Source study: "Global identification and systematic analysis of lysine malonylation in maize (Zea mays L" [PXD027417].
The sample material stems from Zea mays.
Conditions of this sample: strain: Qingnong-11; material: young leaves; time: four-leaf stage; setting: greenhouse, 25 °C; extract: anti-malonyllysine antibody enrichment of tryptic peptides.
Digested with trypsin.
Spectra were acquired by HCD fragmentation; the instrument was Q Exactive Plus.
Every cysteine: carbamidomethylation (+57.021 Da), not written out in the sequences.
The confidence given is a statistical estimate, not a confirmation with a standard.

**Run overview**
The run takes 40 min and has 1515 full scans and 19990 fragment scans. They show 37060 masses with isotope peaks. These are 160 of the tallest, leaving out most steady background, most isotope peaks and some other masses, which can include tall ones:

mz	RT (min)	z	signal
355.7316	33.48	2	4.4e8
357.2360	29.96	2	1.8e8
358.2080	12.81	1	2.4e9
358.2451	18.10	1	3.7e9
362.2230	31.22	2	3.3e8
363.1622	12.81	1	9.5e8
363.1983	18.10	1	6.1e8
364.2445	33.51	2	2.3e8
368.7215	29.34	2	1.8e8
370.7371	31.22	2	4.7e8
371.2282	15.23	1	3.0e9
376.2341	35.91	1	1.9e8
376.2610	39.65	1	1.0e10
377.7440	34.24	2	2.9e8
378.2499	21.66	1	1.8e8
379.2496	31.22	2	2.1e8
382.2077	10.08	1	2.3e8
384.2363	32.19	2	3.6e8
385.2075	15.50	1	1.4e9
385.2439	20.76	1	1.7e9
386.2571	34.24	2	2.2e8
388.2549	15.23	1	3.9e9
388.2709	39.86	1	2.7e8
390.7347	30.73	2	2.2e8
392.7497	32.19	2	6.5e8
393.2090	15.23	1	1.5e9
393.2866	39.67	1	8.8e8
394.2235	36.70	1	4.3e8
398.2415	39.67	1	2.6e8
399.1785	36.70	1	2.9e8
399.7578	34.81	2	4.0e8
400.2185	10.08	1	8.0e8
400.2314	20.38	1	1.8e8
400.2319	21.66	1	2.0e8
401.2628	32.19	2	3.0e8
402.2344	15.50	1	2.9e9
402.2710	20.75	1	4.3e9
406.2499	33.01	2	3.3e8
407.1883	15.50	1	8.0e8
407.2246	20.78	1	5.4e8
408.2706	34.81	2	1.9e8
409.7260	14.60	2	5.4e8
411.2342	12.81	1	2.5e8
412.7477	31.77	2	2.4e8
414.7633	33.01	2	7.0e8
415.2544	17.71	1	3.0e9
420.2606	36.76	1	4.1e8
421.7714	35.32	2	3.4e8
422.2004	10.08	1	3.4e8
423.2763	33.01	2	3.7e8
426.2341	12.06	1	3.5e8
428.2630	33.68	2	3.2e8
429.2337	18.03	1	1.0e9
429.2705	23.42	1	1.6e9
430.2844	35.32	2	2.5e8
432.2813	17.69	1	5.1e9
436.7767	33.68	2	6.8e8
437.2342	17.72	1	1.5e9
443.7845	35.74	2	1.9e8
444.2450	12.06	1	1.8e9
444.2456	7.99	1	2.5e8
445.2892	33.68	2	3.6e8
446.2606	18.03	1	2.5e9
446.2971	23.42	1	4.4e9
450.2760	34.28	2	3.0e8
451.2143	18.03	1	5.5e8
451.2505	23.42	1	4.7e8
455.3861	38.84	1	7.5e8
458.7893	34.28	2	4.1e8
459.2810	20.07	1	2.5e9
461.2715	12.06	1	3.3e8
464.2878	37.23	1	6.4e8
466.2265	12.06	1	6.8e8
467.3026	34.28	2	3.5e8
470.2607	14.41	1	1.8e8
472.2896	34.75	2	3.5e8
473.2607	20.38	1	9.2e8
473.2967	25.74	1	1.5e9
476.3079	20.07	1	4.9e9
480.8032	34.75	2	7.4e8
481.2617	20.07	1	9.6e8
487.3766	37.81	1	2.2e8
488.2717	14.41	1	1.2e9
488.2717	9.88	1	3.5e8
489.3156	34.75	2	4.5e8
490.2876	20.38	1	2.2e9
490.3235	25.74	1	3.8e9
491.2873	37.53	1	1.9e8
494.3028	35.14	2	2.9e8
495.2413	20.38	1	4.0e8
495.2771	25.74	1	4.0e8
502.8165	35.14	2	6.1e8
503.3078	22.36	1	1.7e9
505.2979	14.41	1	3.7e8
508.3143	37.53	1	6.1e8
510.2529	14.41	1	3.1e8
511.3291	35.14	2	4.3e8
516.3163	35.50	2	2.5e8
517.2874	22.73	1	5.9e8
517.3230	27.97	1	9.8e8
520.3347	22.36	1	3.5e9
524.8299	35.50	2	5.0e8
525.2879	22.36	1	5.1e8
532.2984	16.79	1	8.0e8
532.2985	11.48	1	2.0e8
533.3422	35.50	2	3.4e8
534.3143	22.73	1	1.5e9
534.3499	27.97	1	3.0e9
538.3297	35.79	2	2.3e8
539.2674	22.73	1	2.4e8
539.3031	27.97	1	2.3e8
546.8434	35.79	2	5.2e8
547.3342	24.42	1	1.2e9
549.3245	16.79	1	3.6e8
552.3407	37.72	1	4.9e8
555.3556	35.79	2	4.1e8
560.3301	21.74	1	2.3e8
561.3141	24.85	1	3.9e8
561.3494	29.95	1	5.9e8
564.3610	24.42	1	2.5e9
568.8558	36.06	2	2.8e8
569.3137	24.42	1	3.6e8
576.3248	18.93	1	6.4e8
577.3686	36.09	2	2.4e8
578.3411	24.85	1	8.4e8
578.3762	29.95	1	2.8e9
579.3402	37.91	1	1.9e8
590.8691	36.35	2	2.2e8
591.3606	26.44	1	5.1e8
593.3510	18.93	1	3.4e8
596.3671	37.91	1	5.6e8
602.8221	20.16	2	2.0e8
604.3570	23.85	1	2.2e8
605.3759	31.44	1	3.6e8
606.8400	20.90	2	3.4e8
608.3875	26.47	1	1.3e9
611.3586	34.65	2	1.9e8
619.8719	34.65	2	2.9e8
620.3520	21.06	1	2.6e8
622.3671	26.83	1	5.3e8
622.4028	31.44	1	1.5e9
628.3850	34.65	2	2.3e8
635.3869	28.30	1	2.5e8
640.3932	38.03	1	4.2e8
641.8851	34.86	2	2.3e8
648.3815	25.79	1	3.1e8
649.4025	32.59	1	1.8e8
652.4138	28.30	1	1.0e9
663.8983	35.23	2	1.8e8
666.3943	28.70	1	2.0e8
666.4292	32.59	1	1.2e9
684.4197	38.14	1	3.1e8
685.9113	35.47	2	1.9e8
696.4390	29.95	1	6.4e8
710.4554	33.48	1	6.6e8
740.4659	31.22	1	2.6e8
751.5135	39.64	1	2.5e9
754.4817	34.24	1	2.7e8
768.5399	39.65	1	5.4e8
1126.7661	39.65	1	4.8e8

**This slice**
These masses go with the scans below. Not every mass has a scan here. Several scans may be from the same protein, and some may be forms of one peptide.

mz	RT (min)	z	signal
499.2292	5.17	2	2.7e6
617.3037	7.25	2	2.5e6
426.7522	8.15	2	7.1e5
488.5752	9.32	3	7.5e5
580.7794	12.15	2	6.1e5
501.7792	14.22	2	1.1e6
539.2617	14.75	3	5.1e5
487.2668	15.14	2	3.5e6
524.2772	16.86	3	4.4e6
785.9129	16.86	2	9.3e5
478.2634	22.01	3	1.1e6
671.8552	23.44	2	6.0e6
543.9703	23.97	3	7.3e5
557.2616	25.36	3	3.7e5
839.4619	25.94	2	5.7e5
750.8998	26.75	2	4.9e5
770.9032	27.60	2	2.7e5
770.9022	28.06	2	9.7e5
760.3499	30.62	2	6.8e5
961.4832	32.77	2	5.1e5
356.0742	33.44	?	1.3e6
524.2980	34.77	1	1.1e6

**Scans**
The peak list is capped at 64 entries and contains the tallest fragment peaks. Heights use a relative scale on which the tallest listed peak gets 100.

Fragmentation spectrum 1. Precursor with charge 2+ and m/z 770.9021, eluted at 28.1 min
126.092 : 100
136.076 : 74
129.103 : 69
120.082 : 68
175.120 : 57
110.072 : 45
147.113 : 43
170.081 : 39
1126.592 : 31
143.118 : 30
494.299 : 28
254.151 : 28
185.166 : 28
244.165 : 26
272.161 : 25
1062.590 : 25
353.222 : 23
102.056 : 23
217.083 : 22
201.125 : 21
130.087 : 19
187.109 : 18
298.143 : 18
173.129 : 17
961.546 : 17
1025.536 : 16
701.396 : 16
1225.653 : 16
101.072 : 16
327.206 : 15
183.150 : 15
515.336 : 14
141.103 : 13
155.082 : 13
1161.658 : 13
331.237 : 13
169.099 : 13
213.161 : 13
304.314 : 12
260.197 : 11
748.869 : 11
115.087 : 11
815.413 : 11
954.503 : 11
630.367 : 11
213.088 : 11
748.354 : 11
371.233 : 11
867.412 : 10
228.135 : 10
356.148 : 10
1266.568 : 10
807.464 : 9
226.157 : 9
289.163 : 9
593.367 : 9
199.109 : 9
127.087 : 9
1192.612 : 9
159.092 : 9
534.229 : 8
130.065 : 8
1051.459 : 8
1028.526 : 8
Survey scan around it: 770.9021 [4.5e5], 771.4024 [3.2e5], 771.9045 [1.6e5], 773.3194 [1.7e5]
Sequences that fit:
  K[Malonyl]TVTAM[Oxidation]DVVYALK (99%)
Protein: Multifunctional fusion protein (B6TJ90) (or a close relative)
What each peak is: 147.113 (y1); 260.197 (y2); 331.237 (y3); 494.299 (y4); 593.367 (y5); 807.464 (y7); 954.503 (y8); 1025.536 (y9); 1126.592 (y10); 1225.653 (y11); 129.103 (y1-H2O); 130.087 (y1-NH3); 961.546 (y9-CH4SO); 1062.590 (y10-CH4SO); 1161.658 (y11-CH4SO); 298.143 (b2-H2O); 187.109 (a1); 254.151 (internal VTA-H2O); 272.161 (internal VTA); 136.076 (Imm-Y)

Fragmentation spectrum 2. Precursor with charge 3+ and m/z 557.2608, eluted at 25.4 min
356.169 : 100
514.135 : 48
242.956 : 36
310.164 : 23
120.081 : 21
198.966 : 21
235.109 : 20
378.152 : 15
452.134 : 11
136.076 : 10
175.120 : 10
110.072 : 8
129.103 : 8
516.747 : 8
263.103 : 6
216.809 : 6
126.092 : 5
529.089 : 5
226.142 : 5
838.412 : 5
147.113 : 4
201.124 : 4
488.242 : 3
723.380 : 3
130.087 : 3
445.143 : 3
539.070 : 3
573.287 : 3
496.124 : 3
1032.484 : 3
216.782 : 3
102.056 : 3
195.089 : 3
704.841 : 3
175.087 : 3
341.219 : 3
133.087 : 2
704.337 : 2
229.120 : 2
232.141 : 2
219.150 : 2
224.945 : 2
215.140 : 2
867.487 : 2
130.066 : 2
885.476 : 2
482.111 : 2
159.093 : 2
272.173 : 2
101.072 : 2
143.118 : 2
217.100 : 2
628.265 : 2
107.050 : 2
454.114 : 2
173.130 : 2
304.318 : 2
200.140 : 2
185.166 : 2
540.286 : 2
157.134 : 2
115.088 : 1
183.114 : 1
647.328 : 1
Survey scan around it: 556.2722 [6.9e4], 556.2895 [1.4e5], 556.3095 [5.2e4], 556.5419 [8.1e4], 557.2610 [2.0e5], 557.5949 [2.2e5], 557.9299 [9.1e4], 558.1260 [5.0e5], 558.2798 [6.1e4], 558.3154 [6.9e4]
Sequences that fit:
  DFDFLGHDSAFKDR (99%)
Protein: PsbP C-terminal domain-containing protein (LOC103634474, A0A804LI62)
What each peak is: 175.120 (y1); 723.380 (y6); 838.412 (y7); 488.242 (y8²⁺); 1032.484 (y9); 516.747 (y9²⁺); 573.287 (y10²⁺); 704.337 (y12²⁺); 263.103 (b2); 310.164 (y5-NH3²⁺); 235.109 (a2); 110.072 (Imm-H); 120.081 (Imm-F); 704.841 (y12²⁺+i)

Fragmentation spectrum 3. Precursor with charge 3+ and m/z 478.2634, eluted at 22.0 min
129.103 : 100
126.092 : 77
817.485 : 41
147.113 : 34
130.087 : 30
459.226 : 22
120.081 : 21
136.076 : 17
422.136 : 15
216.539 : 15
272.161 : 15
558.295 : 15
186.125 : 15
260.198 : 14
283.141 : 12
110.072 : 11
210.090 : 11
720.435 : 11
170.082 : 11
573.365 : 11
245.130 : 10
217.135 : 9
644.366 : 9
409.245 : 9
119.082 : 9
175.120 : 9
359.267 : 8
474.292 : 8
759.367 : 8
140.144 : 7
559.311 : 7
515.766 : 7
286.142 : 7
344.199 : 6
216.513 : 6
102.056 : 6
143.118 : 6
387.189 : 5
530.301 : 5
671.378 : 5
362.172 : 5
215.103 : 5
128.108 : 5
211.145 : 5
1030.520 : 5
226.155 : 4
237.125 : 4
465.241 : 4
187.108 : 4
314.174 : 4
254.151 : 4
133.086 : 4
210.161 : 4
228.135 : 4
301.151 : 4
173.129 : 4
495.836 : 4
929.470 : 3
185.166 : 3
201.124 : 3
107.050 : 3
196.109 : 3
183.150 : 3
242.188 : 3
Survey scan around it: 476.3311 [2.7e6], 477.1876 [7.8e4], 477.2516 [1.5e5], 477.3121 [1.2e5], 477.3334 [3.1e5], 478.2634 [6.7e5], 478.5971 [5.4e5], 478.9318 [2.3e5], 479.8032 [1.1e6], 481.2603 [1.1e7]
Sequences that fit:
  TK[Malonyl]DGKPFVDVLK (85%)
  TKDGK[Malonyl]PFVDVLK (10%)
The peaks do not settle the modification site.
Protein: Fructose-bisphosphate aldolase, cytoplasmic isozyme (P08440)
What each peak is, assuming the first: 147.113 (y1); 260.198 (y2); 359.267 (y3); 474.292 (y4); 573.365 (y5); 720.435 (y6); 817.485 (y7); 409.245 (y7²⁺); 559.311 (y10²⁺); 129.103 (y1-H2O); 130.087 (y1-NH3); 242.188 (y2-H2O); 301.151 (internal DGK); 314.174 (internal VDV); 344.199 (internal PFV); 362.172 (internal FVD); 459.226 (internal PFVD); 558.295 (internal PFVDV); 671.378 (internal PFVDVL); 120.081 (Imm-F)

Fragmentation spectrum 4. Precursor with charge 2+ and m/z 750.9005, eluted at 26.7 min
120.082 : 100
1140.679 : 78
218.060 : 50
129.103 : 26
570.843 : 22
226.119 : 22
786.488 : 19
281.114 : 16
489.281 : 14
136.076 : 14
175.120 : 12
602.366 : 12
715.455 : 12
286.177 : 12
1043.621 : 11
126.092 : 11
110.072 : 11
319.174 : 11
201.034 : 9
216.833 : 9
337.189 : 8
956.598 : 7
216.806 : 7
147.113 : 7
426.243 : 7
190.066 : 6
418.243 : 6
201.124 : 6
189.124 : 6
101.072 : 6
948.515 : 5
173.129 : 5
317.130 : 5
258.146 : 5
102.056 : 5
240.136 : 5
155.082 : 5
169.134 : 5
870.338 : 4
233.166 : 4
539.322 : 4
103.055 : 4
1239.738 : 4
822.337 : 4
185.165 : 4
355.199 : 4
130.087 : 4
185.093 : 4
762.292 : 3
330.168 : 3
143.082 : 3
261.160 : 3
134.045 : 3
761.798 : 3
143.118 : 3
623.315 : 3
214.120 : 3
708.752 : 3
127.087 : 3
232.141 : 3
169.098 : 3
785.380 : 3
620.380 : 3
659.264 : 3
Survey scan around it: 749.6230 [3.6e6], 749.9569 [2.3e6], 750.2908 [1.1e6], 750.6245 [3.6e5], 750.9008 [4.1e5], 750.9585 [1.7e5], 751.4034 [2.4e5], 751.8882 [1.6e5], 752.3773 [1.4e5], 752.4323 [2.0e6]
Sequences that fit:
  GCVPSK[Malonyl]ALLAVSGR (99%)
Protein: Dihydrolipoyl dehydrogenase (ZEAMMB73_Zm00001d009212, A0A1D6FI70)
What each peak is: 175.120 (y1); 232.141 (y2); 319.174 (y3); 418.243 (y4); 489.281 (y5); 602.366 (y6); 715.455 (y7); 786.488 (y8); 218.060 (b2); 317.130 (b3); 190.066 (a2); 240.136 (internal AVS-H2O); 258.146 (internal AVS)

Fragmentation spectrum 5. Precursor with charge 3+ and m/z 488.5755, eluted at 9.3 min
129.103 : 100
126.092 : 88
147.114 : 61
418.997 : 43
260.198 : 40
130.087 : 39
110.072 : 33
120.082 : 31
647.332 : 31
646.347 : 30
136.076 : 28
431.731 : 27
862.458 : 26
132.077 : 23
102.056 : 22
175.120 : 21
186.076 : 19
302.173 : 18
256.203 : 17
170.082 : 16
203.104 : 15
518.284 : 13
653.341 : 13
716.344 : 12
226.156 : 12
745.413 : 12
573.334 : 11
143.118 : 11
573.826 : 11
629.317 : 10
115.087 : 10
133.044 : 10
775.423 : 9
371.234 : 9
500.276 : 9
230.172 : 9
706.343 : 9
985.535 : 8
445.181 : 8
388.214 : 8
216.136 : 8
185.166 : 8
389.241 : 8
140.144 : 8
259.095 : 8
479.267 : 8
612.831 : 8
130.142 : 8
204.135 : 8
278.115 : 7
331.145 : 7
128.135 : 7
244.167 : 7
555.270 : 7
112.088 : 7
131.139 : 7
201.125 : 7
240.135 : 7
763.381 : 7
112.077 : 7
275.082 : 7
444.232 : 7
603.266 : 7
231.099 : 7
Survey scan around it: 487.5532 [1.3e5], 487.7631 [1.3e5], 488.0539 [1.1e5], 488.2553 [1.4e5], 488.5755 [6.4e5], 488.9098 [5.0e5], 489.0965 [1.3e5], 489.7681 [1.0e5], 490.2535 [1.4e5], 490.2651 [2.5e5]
Sequences that fit:
  NCK[Malonyl]ISKEEEIK (99%)
Protein: C3H1-type domain-containing protein (LOC100383201, C0PE42)
What each peak is: 147.114 (y1); 260.198 (y2); 389.241 (y3); 518.284 (y4); 647.332 (y5); 775.423 (y6); 388.214 (y6²⁺); 862.458 (y7); 431.731 (y7²⁺); 275.082 (b2); 129.103 (y1-H2O); 130.087 (y1-NH3); 371.234 (y3-H2O); 500.276 (y4-H2O); 629.317 (y5-H2O); 479.267 (y8-H2O²⁺); 102.056 (Imm-E); 133.044 (Imm-C(cam))

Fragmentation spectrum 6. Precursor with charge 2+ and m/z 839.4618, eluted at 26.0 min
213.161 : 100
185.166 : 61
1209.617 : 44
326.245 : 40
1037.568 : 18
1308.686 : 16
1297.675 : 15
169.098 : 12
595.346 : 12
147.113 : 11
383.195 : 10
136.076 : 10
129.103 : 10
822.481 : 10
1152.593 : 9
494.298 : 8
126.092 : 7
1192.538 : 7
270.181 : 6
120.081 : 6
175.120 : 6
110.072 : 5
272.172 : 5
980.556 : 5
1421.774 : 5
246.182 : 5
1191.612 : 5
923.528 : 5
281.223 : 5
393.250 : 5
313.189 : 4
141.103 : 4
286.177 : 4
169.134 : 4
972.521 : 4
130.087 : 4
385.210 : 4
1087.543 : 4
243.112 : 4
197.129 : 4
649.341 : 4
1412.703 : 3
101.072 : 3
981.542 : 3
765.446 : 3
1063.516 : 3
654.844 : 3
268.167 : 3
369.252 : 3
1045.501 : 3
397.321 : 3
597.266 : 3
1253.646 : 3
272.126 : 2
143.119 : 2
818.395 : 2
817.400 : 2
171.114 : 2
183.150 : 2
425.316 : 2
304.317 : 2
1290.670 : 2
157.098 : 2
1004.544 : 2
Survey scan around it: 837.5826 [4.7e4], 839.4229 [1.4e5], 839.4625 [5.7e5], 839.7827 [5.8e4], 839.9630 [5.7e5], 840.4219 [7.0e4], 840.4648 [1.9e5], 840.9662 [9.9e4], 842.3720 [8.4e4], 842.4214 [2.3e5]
Sequences that fit:
  LVIVGDGGTGK[Malonyl]TTFVK (70%)
  LVLVGDGGTGK[Malonyl]TTFVK (25%)
Leucine and isoleucine cannot be told apart here.
Protein: GTP-binding nuclear protein (LOC100282843, A0A804NG49)
What each peak is, assuming the first: 147.113 (y1); 246.182 (y2); 393.250 (y3); 494.298 (y4); 595.346 (y5); 213.161 (b2); 326.245 (b3); 425.316 (b4); 129.103 (y1-H2O); 130.087 (y1-NH3); 185.166 (a2); 397.321 (a4); 157.098 (internal VG); 270.181 (internal IVG); 272.126 (internal GK[Malonyl]); 369.252 (internal VIVG); 385.210 (internal IVGD); 120.081 (Imm-F)

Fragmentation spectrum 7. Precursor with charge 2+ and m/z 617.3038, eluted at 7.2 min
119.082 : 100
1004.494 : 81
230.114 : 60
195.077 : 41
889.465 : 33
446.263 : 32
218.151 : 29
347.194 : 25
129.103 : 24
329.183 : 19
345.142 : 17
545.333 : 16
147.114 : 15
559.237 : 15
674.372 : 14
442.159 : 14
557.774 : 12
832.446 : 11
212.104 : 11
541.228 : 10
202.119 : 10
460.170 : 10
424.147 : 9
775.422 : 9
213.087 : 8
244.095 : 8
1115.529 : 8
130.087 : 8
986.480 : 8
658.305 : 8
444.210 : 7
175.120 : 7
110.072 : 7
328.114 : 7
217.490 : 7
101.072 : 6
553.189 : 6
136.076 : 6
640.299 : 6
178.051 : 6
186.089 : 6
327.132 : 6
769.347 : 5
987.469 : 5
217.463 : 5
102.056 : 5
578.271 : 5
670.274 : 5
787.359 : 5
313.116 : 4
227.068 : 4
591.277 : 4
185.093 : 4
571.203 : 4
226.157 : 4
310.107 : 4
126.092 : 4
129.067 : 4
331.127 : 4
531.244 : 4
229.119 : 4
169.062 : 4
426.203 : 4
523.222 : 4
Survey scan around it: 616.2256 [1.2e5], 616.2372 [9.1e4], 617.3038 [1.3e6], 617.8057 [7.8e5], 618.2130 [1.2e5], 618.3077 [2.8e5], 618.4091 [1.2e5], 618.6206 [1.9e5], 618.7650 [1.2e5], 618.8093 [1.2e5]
Sequences that fit:
  TQDGGTEVVEAK (99%)
Protein: Malate dehydrogenase (ZEAMMB73_Zm00001d009640, A0A1D6FKV9)
What each peak is: 147.114 (y1); 218.151 (y2); 347.194 (y3); 446.263 (y4); 545.333 (y5); 674.372 (y6); 775.422 (y7); 832.446 (y8); 889.465 (y9); 1004.494 (y10); 230.114 (b2); 345.142 (b3); 129.103 (y1-H2O); 130.087 (y1-NH3); 329.183 (y3-H2O); 986.480 (y10-H2O); 987.469 (y10-NH3); 1115.529 (y11-NH3); 557.774 (y11-H2O²⁺); 212.104 (b2-H2O); 213.087 (b2-NH3); 327.132 (b3-H2O); 328.114 (b3-NH3); 442.159 (b5-NH3); 202.119 (a2); 229.119 (internal EV); 244.095 (internal QD); 331.127 (internal DGGT); 101.072 (Imm-Q); 102.056 (Imm-E)

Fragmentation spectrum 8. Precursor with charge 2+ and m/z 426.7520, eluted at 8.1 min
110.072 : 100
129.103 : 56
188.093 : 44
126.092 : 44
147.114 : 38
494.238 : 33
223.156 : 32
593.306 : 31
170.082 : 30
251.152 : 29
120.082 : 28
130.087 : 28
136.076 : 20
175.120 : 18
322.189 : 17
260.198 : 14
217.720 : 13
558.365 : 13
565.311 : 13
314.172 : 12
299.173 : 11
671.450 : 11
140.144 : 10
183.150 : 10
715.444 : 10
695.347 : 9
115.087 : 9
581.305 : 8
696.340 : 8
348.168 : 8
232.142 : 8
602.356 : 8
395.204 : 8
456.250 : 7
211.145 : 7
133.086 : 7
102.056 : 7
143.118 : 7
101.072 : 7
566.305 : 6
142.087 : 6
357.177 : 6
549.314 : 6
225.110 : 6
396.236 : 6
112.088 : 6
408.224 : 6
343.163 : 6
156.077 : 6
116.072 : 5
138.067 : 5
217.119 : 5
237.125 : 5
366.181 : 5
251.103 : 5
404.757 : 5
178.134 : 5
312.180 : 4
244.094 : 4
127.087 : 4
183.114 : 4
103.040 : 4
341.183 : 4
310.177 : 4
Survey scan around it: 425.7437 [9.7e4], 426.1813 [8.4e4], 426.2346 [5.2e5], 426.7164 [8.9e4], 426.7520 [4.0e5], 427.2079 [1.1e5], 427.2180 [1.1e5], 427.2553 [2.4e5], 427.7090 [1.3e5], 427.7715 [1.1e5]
Sequences that fit:
  HLDQVIK (98%)
Protein: Outer envelope protein 80, chloroplastic (OEP80_0, A0A3L6EXS5)
What each peak is: 147.114 (y1); 260.198 (y2); 602.356 (y5); 715.444 (y6); 251.152 (b2); 366.181 (b3); 494.238 (b4); 593.306 (b5); 129.103 (y1-H2O); 130.087 (y1-NH3); 348.168 (b3-H2O); 223.156 (a2); 565.311 (a5); 343.163 (internal DQV); 357.177 (internal LDQ); 456.250 (internal LDQV); 101.072 (Imm-Q); 110.072 (Imm-H); 566.305 (a5+i)

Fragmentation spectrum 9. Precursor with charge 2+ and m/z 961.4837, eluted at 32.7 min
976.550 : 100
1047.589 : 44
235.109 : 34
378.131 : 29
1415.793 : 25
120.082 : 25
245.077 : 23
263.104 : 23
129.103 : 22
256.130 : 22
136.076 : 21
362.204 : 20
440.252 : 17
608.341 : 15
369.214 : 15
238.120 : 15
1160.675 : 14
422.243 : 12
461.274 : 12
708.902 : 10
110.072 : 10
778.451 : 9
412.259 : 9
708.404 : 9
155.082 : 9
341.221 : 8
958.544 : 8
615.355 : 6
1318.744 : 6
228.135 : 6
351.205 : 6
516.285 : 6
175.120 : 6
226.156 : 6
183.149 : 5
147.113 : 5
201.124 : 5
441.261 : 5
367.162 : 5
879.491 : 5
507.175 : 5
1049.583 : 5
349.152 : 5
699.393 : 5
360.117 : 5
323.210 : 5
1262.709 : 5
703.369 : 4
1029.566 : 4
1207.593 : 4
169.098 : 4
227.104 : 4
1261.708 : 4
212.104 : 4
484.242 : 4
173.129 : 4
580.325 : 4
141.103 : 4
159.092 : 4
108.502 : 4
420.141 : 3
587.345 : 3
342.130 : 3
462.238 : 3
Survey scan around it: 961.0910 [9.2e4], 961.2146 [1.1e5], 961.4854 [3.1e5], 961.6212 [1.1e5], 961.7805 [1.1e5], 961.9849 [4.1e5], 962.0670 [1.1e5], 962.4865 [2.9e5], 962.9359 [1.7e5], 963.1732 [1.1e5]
Sequences that fit:
  DFDEPGTLAPTGLFVGGTK (99%)
Protein: Multifunctional fusion protein (B6TJ90) (or a close relative)
What each peak is: 147.113 (y1); 362.204 (y4); 461.274 (y5); 608.341 (y6); 778.451 (y8); 879.491 (y9); 440.252 (y9²⁺); 976.550 (y10); 1047.589 (y11); 1160.675 (y12); 1261.708 (y13); 1318.744 (y14); 1415.793 (y15); 708.404 (y15²⁺); 263.104 (b2); 378.131 (b3); 507.175 (b4); 129.103 (y1-H2O); 958.544 (y10-H2O); 1029.566 (y11-H2O); 699.393 (y15-H2O²⁺); 360.117 (b3-H2O); 235.109 (a2); 141.103 (internal AP-CO); 155.082 (internal PG); 169.098 (internal AP); 227.104 (internal EP); 238.120 (internal PGT-H2O); 245.077 (internal DE); 256.130 (internal PGT); 342.130 (internal DEP); 369.214 (internal PGTL); 516.285 (internal PTGLF); 615.355 (internal PTGLFV); 120.082 (Imm-F); 708.902 (y15²⁺+i); 1262.709 (y13+i)

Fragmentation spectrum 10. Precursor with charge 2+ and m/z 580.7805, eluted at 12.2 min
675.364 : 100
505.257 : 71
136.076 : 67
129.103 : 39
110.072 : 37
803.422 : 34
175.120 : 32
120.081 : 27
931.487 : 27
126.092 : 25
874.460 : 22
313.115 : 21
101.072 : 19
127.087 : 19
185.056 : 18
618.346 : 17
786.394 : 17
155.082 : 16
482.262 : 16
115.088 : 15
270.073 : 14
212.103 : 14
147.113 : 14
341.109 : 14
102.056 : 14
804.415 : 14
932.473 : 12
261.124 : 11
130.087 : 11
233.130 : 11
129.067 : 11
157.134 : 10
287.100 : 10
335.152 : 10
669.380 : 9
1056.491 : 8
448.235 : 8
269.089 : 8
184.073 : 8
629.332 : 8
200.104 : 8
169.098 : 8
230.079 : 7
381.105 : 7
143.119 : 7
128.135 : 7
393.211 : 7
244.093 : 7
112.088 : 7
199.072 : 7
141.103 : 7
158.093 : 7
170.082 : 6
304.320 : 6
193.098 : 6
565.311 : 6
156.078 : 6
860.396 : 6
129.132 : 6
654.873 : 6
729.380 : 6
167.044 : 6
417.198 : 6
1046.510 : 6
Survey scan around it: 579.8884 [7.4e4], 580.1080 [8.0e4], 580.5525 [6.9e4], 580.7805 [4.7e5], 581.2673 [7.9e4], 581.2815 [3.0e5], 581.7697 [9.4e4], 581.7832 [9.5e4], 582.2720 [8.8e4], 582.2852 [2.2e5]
Sequences that fit:
  NNGAEGIGLCR (99%)
Protein: Pyruvate, phosphate dikinase 2 (PPDK2, Q42368)
What each peak is: 175.120 (y1); 335.152 (y2); 448.235 (y3); 505.257 (y4); 618.346 (y5); 675.364 (y6); 804.415 (y7); 932.473 (y9); 1046.510 (y10); 158.093 (y1-NH3); 786.394 (y7-H2O); 269.089 (b3-NH3); 102.056 (Imm-E); 112.088 (Imm-R-NH3)

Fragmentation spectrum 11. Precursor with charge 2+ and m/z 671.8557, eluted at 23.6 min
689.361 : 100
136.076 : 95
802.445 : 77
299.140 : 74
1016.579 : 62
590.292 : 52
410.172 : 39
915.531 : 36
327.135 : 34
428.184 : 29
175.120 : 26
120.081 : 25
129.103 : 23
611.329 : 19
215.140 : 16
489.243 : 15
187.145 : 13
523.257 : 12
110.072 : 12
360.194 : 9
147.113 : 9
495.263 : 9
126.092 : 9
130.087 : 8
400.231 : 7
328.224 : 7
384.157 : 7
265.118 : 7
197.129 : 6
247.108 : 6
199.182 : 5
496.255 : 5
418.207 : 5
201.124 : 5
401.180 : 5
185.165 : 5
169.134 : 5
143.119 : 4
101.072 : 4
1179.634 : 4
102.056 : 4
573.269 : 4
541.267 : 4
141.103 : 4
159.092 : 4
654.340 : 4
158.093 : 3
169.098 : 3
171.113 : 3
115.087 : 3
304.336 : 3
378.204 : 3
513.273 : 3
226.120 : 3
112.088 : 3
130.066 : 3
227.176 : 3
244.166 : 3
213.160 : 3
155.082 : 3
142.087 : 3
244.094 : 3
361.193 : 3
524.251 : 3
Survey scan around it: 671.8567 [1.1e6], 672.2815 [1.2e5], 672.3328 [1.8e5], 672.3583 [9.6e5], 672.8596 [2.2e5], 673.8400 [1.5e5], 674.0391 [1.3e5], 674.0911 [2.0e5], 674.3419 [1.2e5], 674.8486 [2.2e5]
Sequences that fit:
  YYTLIVTANER (99%)
Protein: PsbP C-terminal domain-containing protein (LOC103634474, A0A804LI62)
What each peak is: 175.120 (y1); 418.207 (y3); 489.243 (y4); 590.292 (y5); 689.361 (y6); 802.445 (y7); 915.531 (y8); 1016.579 (y9); 1179.634 (y10); 327.135 (b2); 428.184 (b3); 541.267 (b4); 158.093 (y1-NH3); 401.180 (y3-NH3); 573.269 (y5-NH3); 410.172 (b3-H2O); 523.257 (b4-H2O); 299.140 (a2); 513.273 (a4); 185.165 (internal IV-CO); 187.145 (internal TL-CO); 197.129 (internal TL-H2O); 199.182 (internal LI-CO); 201.124 (internal VT); 213.160 (internal IV); 215.140 (internal TL); 227.176 (internal LI); 244.094 (internal NE); 247.108 (internal YT-H2O); 265.118 (internal YT); 328.224 (internal TLI); 360.194 (internal YTL-H2O); 378.204 (internal YTL); 102.056 (Imm-E); 112.088 (Imm-R-NH3); 136.076 (Imm-Y); 361.193 (internal YTL-H2O+i)

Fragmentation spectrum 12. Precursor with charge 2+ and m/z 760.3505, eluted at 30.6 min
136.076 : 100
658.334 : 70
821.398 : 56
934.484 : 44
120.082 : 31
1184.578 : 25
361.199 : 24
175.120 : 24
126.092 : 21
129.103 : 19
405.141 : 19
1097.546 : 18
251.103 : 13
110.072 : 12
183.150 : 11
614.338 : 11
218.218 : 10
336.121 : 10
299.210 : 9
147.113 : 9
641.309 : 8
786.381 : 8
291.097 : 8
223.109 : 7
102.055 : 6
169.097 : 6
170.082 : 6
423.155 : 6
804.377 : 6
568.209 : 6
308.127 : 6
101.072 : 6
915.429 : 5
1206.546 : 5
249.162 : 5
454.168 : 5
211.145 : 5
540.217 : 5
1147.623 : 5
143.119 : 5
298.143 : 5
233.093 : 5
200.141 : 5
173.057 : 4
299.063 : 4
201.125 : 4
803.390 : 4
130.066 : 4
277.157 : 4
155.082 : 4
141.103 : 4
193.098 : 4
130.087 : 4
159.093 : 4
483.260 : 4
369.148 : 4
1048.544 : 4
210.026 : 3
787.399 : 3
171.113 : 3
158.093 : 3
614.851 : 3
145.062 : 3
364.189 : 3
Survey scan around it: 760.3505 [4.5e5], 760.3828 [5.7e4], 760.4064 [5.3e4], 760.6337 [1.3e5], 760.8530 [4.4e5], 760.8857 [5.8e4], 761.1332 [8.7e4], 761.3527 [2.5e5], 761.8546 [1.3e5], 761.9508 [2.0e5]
Sequences that fit:
  DGYSYLYPAEWR (99%)
Protein: PsbP C-terminal domain-containing protein (LOC103634474, A0A804LI62)
What each peak is: 175.120 (y1); 361.199 (y2); 658.334 (y5); 821.398 (y6); 934.484 (y7); 1097.546 (y8); 1184.578 (y9); 173.057 (b2); 336.121 (b3); 423.155 (b4); 158.093 (y1-NH3); 641.309 (y5-NH3); 803.390 (y6-H2O); 804.377 (y6-NH3); 405.141 (b4-H2O); 568.209 (b5-H2O); 145.062 (a2); 308.127 (a3); 141.103 (internal PA-CO); 169.097 (internal PA); 223.109 (internal YS-CO); 233.093 (internal YS-H2O); 249.162 (internal YL-CO); 251.103 (internal YS); 277.157 (internal YL); 298.143 (internal PAE); 364.189 (internal SYL); 102.055 (Imm-E); 136.076 (Imm-Y); 159.093 (Imm-W)

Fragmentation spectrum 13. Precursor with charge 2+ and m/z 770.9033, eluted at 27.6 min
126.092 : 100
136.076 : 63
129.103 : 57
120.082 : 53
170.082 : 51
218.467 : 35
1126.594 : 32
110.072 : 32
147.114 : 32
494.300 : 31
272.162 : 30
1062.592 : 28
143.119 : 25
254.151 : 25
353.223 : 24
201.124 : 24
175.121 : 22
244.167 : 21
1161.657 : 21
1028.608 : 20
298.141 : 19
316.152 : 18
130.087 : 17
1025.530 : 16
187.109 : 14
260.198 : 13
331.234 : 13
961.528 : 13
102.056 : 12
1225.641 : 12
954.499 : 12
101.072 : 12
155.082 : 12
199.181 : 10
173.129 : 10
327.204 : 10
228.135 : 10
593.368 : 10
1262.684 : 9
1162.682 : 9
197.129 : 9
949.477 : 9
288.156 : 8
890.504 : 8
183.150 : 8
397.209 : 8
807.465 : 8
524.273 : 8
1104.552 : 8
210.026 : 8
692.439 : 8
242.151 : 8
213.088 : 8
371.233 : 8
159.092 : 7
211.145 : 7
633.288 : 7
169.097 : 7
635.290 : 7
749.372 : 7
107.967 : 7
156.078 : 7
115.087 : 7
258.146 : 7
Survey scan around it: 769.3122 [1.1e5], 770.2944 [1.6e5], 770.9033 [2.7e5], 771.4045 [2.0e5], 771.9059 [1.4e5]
Same precursor as scan 1 and at about the same time. Recurring here: scan 1's y3, y4, y5, y7, y8, y9, y10 and y11.
Sequences that fit:
  K[Malonyl]TVTAM[Oxidation]DVVYALK (99%)
Protein: Multifunctional fusion protein (B6TJ90) (or a close relative)
What each peak is: 147.114 (y1); 260.198 (y2); 331.234 (y3); 494.300 (y4); 593.368 (y5); 692.439 (y6); 807.465 (y7); 954.499 (y8); 1025.530 (y9); 1126.594 (y10); 1225.641 (y11); 316.152 (b2); 129.103 (y1-H2O); 130.087 (y1-NH3); 890.504 (y8-CH4SO); 961.528 (y9-CH4SO); 1062.592 (y10-CH4SO); 1161.657 (y11-CH4SO); 298.141 (b2-H2O); 397.209 (b3-H2O); 187.109 (a1); 288.156 (a2); 254.151 (internal VTA-H2O); 272.162 (internal VTA); 136.076 (Imm-Y)

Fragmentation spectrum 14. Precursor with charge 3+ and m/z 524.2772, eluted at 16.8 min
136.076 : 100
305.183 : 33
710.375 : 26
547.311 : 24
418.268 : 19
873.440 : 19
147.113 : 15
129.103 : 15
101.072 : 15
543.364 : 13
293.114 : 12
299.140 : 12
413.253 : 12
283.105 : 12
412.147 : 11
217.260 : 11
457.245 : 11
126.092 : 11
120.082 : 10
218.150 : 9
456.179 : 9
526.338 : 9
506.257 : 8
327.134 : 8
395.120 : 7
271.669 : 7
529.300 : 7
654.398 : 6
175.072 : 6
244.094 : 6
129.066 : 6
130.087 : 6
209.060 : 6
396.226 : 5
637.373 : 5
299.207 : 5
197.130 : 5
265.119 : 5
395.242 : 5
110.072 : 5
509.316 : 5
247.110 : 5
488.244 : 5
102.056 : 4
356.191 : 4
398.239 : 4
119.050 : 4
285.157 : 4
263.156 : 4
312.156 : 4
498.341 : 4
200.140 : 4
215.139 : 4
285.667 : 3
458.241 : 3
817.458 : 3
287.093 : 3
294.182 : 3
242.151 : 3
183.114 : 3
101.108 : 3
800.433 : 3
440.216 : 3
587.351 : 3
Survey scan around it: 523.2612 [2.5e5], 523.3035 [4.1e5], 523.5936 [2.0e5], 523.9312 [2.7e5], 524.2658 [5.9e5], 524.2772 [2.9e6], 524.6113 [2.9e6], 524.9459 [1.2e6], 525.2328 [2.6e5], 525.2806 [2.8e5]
Sequences that fit:
  K[Malonyl]KNLQYYEISAK (65%)
  KK[Malonyl]NLQYYEISAK (35%)
The peaks do not settle the modification site.
Protein: GTP-binding nuclear protein (LOC100282843, A0A804NG49)
What each peak is, assuming the first: 147.113 (y1); 218.150 (y2); 305.183 (y3); 418.268 (y4); 547.311 (y5); 710.375 (y6); 873.440 (y7); 457.245 (b3); 285.667 (b4²⁺); 129.103 (y1-H2O); 130.087 (y1-NH3); 200.140 (y2-H2O); 529.300 (y5-H2O); 440.216 (b3-NH3); 242.151 (internal LQ); 265.119 (internal YE-CO); 293.114 (internal YE); 299.140 (internal YY-CO); 327.134 (internal YY); 356.191 (internal NLQ); 456.179 (internal YYE); 101.072 (Imm-Q); 101.108 (Imm-K); 102.056 (Imm-E); 136.076 (Imm-Y); 458.241 (b3+i)

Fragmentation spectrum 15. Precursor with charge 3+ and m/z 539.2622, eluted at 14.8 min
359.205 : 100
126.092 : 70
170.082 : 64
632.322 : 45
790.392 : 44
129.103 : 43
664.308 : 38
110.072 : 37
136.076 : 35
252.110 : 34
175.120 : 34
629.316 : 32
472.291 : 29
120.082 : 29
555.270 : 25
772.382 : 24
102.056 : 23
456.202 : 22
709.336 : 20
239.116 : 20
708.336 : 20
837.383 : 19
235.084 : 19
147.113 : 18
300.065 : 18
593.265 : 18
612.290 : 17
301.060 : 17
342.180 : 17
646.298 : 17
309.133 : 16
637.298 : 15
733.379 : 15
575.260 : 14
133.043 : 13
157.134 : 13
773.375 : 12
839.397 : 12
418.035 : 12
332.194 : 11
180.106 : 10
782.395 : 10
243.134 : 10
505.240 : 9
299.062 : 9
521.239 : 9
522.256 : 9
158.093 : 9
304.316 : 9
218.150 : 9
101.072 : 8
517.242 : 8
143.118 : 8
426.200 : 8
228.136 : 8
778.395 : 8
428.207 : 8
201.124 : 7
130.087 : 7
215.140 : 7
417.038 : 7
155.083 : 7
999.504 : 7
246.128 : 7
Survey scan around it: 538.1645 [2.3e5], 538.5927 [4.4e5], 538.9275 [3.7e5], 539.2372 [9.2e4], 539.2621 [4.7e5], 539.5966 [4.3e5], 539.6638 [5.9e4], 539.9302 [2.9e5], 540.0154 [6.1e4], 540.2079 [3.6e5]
Sequences that fit:
  NHGFVGK[Malonyl]GTCIPSR (99%)
Protein: Response regulator 8 (ZEAMMB73_Zm00001d028265, A0A1D6JU17)
What each peak is: 175.120 (y1); 359.205 (y3); 180.106 (y3²⁺); 472.291 (y4); 632.322 (y5); 790.392 (y7); 252.110 (b2); 309.133 (b3); 456.202 (b4); 555.270 (b5); 612.290 (b6); 158.093 (y1-NH3); 342.180 (y3-NH3); 228.136 (y4-NH3²⁺); 772.382 (y7-H2O); 522.256 (y9-H2O²⁺); 235.084 (b2-NH3); 428.207 (a4); 110.072 (Imm-H); 120.082 (Imm-F); 133.043 (Imm-C(cam)); 773.375 (y7-H2O+i)

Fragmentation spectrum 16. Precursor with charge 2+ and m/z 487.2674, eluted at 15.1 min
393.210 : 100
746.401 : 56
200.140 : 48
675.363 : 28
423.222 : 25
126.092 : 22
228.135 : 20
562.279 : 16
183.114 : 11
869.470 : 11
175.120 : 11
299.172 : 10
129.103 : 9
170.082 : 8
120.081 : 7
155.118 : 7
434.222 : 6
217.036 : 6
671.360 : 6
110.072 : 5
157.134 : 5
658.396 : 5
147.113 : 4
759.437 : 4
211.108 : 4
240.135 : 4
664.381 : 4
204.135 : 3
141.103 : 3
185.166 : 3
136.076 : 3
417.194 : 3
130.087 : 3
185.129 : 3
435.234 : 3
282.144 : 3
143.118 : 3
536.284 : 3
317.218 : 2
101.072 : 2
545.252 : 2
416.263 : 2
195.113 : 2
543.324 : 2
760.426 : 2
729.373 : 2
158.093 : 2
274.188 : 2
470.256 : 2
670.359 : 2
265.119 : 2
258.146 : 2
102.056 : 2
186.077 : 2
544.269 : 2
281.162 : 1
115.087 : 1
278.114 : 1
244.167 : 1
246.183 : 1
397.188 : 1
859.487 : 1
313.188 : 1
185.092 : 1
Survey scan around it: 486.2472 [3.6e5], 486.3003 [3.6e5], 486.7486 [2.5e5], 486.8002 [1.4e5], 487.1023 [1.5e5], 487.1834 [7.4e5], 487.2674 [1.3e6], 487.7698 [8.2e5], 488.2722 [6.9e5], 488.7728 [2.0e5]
Sequences that fit:
  NLALQCVR (99%)
Protein: PsbP C-terminal domain-containing protein (LOC103634474, A0A804LI62)
What each peak is: 175.120 (y1); 274.188 (y2); 434.222 (y3); 562.279 (y4); 675.363 (y5); 746.401 (y6); 859.487 (y7); 228.135 (b2); 299.172 (b3); 158.093 (y1-NH3); 417.194 (y3-NH3); 544.269 (y4-H2O); 545.252 (y4-NH3); 729.373 (y6-NH3); 211.108 (b2-NH3); 281.162 (b3-H2O); 282.144 (b3-NH3); 200.140 (a2); 157.134 (internal LA-CO); 185.129 (internal LA); 313.188 (internal ALQ); 101.072 (Imm-Q)

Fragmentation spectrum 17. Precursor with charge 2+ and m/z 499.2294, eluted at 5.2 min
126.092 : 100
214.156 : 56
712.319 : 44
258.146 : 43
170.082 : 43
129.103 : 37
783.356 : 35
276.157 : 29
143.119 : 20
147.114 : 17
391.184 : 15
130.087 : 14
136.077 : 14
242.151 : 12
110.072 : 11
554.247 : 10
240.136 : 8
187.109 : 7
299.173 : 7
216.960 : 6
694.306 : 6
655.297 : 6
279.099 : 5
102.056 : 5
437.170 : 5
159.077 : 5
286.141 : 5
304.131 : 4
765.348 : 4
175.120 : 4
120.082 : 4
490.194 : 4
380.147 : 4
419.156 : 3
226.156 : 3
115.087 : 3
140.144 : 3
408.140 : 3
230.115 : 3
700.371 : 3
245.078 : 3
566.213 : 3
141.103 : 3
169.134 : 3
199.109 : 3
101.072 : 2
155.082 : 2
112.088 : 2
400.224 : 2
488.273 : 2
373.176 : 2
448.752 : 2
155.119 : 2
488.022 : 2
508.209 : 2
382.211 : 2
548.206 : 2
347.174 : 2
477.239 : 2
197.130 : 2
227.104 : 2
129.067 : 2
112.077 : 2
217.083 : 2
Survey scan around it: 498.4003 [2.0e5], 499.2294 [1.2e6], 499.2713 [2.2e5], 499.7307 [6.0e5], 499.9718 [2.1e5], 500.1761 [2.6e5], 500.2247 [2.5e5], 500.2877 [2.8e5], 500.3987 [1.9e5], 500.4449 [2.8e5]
Sequences that fit:
  K[Malonyl]AGTYDEK (99%)
Protein: Malate dehydrogenase (ZEAMMB73_Zm00001d009640, A0A1D6FKV9)
What each peak is: 147.114 (y1); 276.157 (y2); 391.184 (y3); 554.247 (y4); 655.297 (y5); 712.319 (y6); 783.356 (y7); 286.141 (b2); 129.103 (y1-H2O); 130.087 (y1-NH3); 373.176 (y3-H2O); 694.306 (y6-H2O); 765.348 (y7-H2O); 187.109 (a1); 258.146 (a2); 230.115 (internal AGT); 380.147 (internal TYD); 408.140 (internal YDE); 437.170 (internal GTYD); 102.056 (Imm-E); 136.077 (Imm-Y)

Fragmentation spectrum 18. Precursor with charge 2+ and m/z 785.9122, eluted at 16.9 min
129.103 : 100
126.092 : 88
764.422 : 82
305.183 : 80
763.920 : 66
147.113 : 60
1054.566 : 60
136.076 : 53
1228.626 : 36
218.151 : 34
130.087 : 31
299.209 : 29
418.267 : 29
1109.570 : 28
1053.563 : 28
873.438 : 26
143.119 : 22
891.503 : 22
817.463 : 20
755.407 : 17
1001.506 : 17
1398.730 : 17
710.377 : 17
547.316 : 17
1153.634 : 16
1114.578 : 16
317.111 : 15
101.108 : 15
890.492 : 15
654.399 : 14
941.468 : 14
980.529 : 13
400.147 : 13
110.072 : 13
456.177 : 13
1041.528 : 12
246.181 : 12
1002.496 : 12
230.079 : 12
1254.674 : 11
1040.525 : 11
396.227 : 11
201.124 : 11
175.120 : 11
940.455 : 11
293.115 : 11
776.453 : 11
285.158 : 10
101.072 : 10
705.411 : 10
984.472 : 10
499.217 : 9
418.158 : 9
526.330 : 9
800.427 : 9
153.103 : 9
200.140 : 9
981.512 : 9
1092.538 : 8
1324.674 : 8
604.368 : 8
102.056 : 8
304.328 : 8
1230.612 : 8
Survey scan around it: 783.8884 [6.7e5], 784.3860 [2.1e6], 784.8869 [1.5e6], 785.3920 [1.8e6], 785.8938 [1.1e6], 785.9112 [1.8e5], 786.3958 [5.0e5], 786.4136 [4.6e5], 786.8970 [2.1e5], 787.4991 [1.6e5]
Sequences that fit:
  KK[Malonyl]NLQYYEISAK (70%)
  K[Malonyl]KNLQYYEISAK (30%)
The peaks do not settle the modification site.
Protein: GTP-binding nuclear protein (LOC100282843, A0A804NG49)
What each peak is, assuming the first: 147.113 (y1); 218.151 (y2); 305.183 (y3); 418.267 (y4); 547.316 (y5); 710.377 (y6); 873.438 (y7); 1001.506 (y8); 1114.578 (y9); 1228.626 (y10); 129.103 (y1-H2O); 130.087 (y1-NH3); 200.140 (y2-H2O); 201.124 (y2-NH3); 984.472 (y8-NH3); 101.108 (a1); 456.177 (internal YYE); 101.072 (Imm-Q); 102.056 (Imm-E); 136.076 (Imm-Y); 1002.496 (y8+i)

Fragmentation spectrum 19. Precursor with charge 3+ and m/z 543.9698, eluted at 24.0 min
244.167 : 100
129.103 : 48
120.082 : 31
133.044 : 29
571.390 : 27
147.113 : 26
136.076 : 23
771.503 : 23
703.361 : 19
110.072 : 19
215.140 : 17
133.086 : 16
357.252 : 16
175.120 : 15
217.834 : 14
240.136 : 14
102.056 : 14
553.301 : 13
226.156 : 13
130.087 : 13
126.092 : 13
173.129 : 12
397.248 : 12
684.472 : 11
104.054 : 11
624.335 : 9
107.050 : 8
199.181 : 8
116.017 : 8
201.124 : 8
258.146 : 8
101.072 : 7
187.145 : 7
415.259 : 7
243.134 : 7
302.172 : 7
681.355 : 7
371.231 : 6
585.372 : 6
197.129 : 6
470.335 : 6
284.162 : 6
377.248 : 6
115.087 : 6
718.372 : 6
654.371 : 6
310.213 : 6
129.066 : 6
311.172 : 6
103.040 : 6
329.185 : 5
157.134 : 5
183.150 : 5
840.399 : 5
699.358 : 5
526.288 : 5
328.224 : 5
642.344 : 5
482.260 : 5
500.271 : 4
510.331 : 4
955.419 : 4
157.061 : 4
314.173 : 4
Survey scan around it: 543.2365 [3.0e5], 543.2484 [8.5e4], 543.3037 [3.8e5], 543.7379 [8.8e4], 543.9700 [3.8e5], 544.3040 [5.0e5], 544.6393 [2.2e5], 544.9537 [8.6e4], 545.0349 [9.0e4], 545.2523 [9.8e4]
Sequences that fit:
  EKLEAAGCSLTLLPK (99%)
Protein: 50S ribosomal protein L15, chloroplastic (RPL15, A0A317YK30)
What each peak is: 147.113 (y1); 244.167 (y2); 357.252 (y3); 470.335 (y4); 571.390 (y5); 684.472 (y6); 771.503 (y7); 258.146 (b2); 371.231 (b3); 500.271 (b4); 642.344 (b6); 699.358 (b7); 129.103 (y1-H2O); 130.087 (y1-NH3); 226.156 (y2-H2O); 377.248 (y7-H2O²⁺); 240.136 (b2-H2O); 482.260 (b4-H2O); 553.301 (b5-H2O); 624.335 (b6-H2O); 681.355 (b7-H2O); 102.056 (a1); 101.072 (internal AG-CO); 129.066 (internal AG); 173.129 (internal SL-CO); 187.145 (internal LT-CO); 197.129 (internal LT-H2O); 201.124 (internal SL); 215.140 (internal LT); 243.134 (internal LE); 284.162 (internal SLT-H2O); 302.172 (internal SLT); 310.213 (internal LTL-H2O); 314.173 (internal LEA); 328.224 (internal LTL); 415.259 (internal SLTL); 133.044 (Imm-C(cam))

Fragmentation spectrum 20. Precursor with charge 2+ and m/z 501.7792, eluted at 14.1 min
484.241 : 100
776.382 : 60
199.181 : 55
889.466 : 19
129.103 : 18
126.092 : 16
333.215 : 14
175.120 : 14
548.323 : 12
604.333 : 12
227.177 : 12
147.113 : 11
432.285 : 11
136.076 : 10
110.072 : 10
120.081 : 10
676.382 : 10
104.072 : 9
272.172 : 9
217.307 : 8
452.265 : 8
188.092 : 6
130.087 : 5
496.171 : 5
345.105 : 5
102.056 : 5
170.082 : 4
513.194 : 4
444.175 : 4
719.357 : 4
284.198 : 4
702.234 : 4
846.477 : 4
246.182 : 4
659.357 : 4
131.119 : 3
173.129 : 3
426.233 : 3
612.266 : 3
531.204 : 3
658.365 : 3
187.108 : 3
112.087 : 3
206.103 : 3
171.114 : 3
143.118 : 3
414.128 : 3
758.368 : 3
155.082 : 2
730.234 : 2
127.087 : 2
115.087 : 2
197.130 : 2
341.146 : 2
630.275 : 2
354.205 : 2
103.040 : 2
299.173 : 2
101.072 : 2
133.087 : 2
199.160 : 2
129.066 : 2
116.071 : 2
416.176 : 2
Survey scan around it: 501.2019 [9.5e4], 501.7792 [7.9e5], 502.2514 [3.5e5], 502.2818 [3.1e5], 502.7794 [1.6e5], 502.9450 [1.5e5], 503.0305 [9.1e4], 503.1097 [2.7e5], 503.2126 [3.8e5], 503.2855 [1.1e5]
Sequences that fit:
  ILGDGDVSVK (99%)
Protein: 50S ribosomal protein L15, chloroplastic (RPL15, A0A317YK30)
What each peak is: 147.113 (y1); 246.182 (y2); 333.215 (y3); 432.285 (y4); 604.333 (y6); 719.357 (y7); 776.382 (y8); 889.466 (y9); 227.177 (b2); 284.198 (b3); 129.103 (y1-H2O); 130.087 (y1-NH3); 758.368 (y8-H2O); 199.181 (a2); 345.105 (internal GDGD)

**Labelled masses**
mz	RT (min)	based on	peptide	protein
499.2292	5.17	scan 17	K[Malonyl]AGTYDEK	Malate dehydrogenase (A0A1D6FKV9)
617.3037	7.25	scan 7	TQDGGTEVVEAK	Malate dehydrogenase (A0A1D6FKV9)
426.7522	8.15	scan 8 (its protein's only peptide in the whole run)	HLDQVIK	Outer envelope protein 80, chloroplastic (A0A3L6EXS5) (rests on one peptide)
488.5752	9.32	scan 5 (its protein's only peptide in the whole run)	NCK[Malonyl]ISKEEEIK	C3H1-type domain-containing protein (C0PE42) (rests on one peptide)
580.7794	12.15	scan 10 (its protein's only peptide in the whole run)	NNGAEGIGLCR	PPDK2 (rests on one peptide)
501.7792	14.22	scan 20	ILGDGDVSVK	RPL15
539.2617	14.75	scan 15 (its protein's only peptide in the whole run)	NHGFVGK[Malonyl]GTCIPSR	Response regulator 8 (A0A1D6JU17) (rests on one peptide)
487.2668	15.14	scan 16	NLALQCVR	PsbP C-terminal domain-containing protein (A0A804LI62)
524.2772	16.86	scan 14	K[Malonyl]KNLQYYEISAK (site uncertain)	GTP-binding nuclear protein (A0A804NG49)
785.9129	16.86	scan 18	KK[Malonyl]NLQYYEISAK (site uncertain)	GTP-binding nuclear protein (A0A804NG49)
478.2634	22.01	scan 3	TK[Malonyl]DGKPFVDVLK (site uncertain)	Fructose-bisphosphate aldolase, cytoplasmic isozyme (P08440)
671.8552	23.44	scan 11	YYTLIVTANER	PsbP C-terminal domain-containing protein (A0A804LI62)
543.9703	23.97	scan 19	EKLEAAGCSLTLLPK	RPL15
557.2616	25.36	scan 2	DFDFLGHDSAFKDR	PsbP C-terminal domain-containing protein (A0A804LI62)
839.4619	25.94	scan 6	LVIVGDGGTGK[Malonyl]TTFVK (I or L uncertain)	GTP-binding nuclear protein (A0A804NG49)
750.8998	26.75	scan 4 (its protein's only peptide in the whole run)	GCVPSK[Malonyl]ALLAVSGR	Dihydrolipoyl dehydrogenase (A0A1D6FI70) (rests on one peptide)
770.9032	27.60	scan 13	K[Malonyl]TVTAM[Oxidation]DVVYALK	Multifunctional fusion protein (B6TJ90) (or a close relative)
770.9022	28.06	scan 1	K[Malonyl]TVTAM[Oxidation]DVVYALK	Multifunctional fusion protein (B6TJ90) (or a close relative)
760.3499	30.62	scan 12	DGYSYLYPAEWR	PsbP C-terminal domain-containing protein (A0A804LI62)
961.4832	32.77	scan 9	DFDEPGTLAPTGLFVGGTK	Multifunctional fusion protein (B6TJ90) (or a close relative)
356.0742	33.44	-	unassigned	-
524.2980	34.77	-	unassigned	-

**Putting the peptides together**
- Scans 1, 9 and 13: 2 peptides of Multifunctional fusion protein (B6TJ90). These scans cover residues 53-71 and 160-172 of its 183 residues. Each could also come from a close relative.
- Scans 2, 11, 12 and 16: 4 peptides of PsbP C-terminal domain-containing protein (LOC103634474, A0A804LI62). These scans cover residues 97-130 and 208-218 of its 241 residues.
- Scans 6, 14 and 18: 2 peptides of GTP-binding nuclear protein (LOC100282843, A0A804NG49). These scans cover residues 18-33 and 146-157 of its 223 residues.
- Scans 7 and 17: 2 peptides of Malate dehydrogenase (ZEAMMB73_Zm00001d009640, A0A1D6FKV9). These scans cover residues 187-194 and 261-272 of its 368 residues.
- Scans 19 and 20: 2 peptides of 50S ribosomal protein L15, chloroplastic (RPL15, A0A317YK30). These scans cover residues 195-204 and 218-232 of its 267 residues.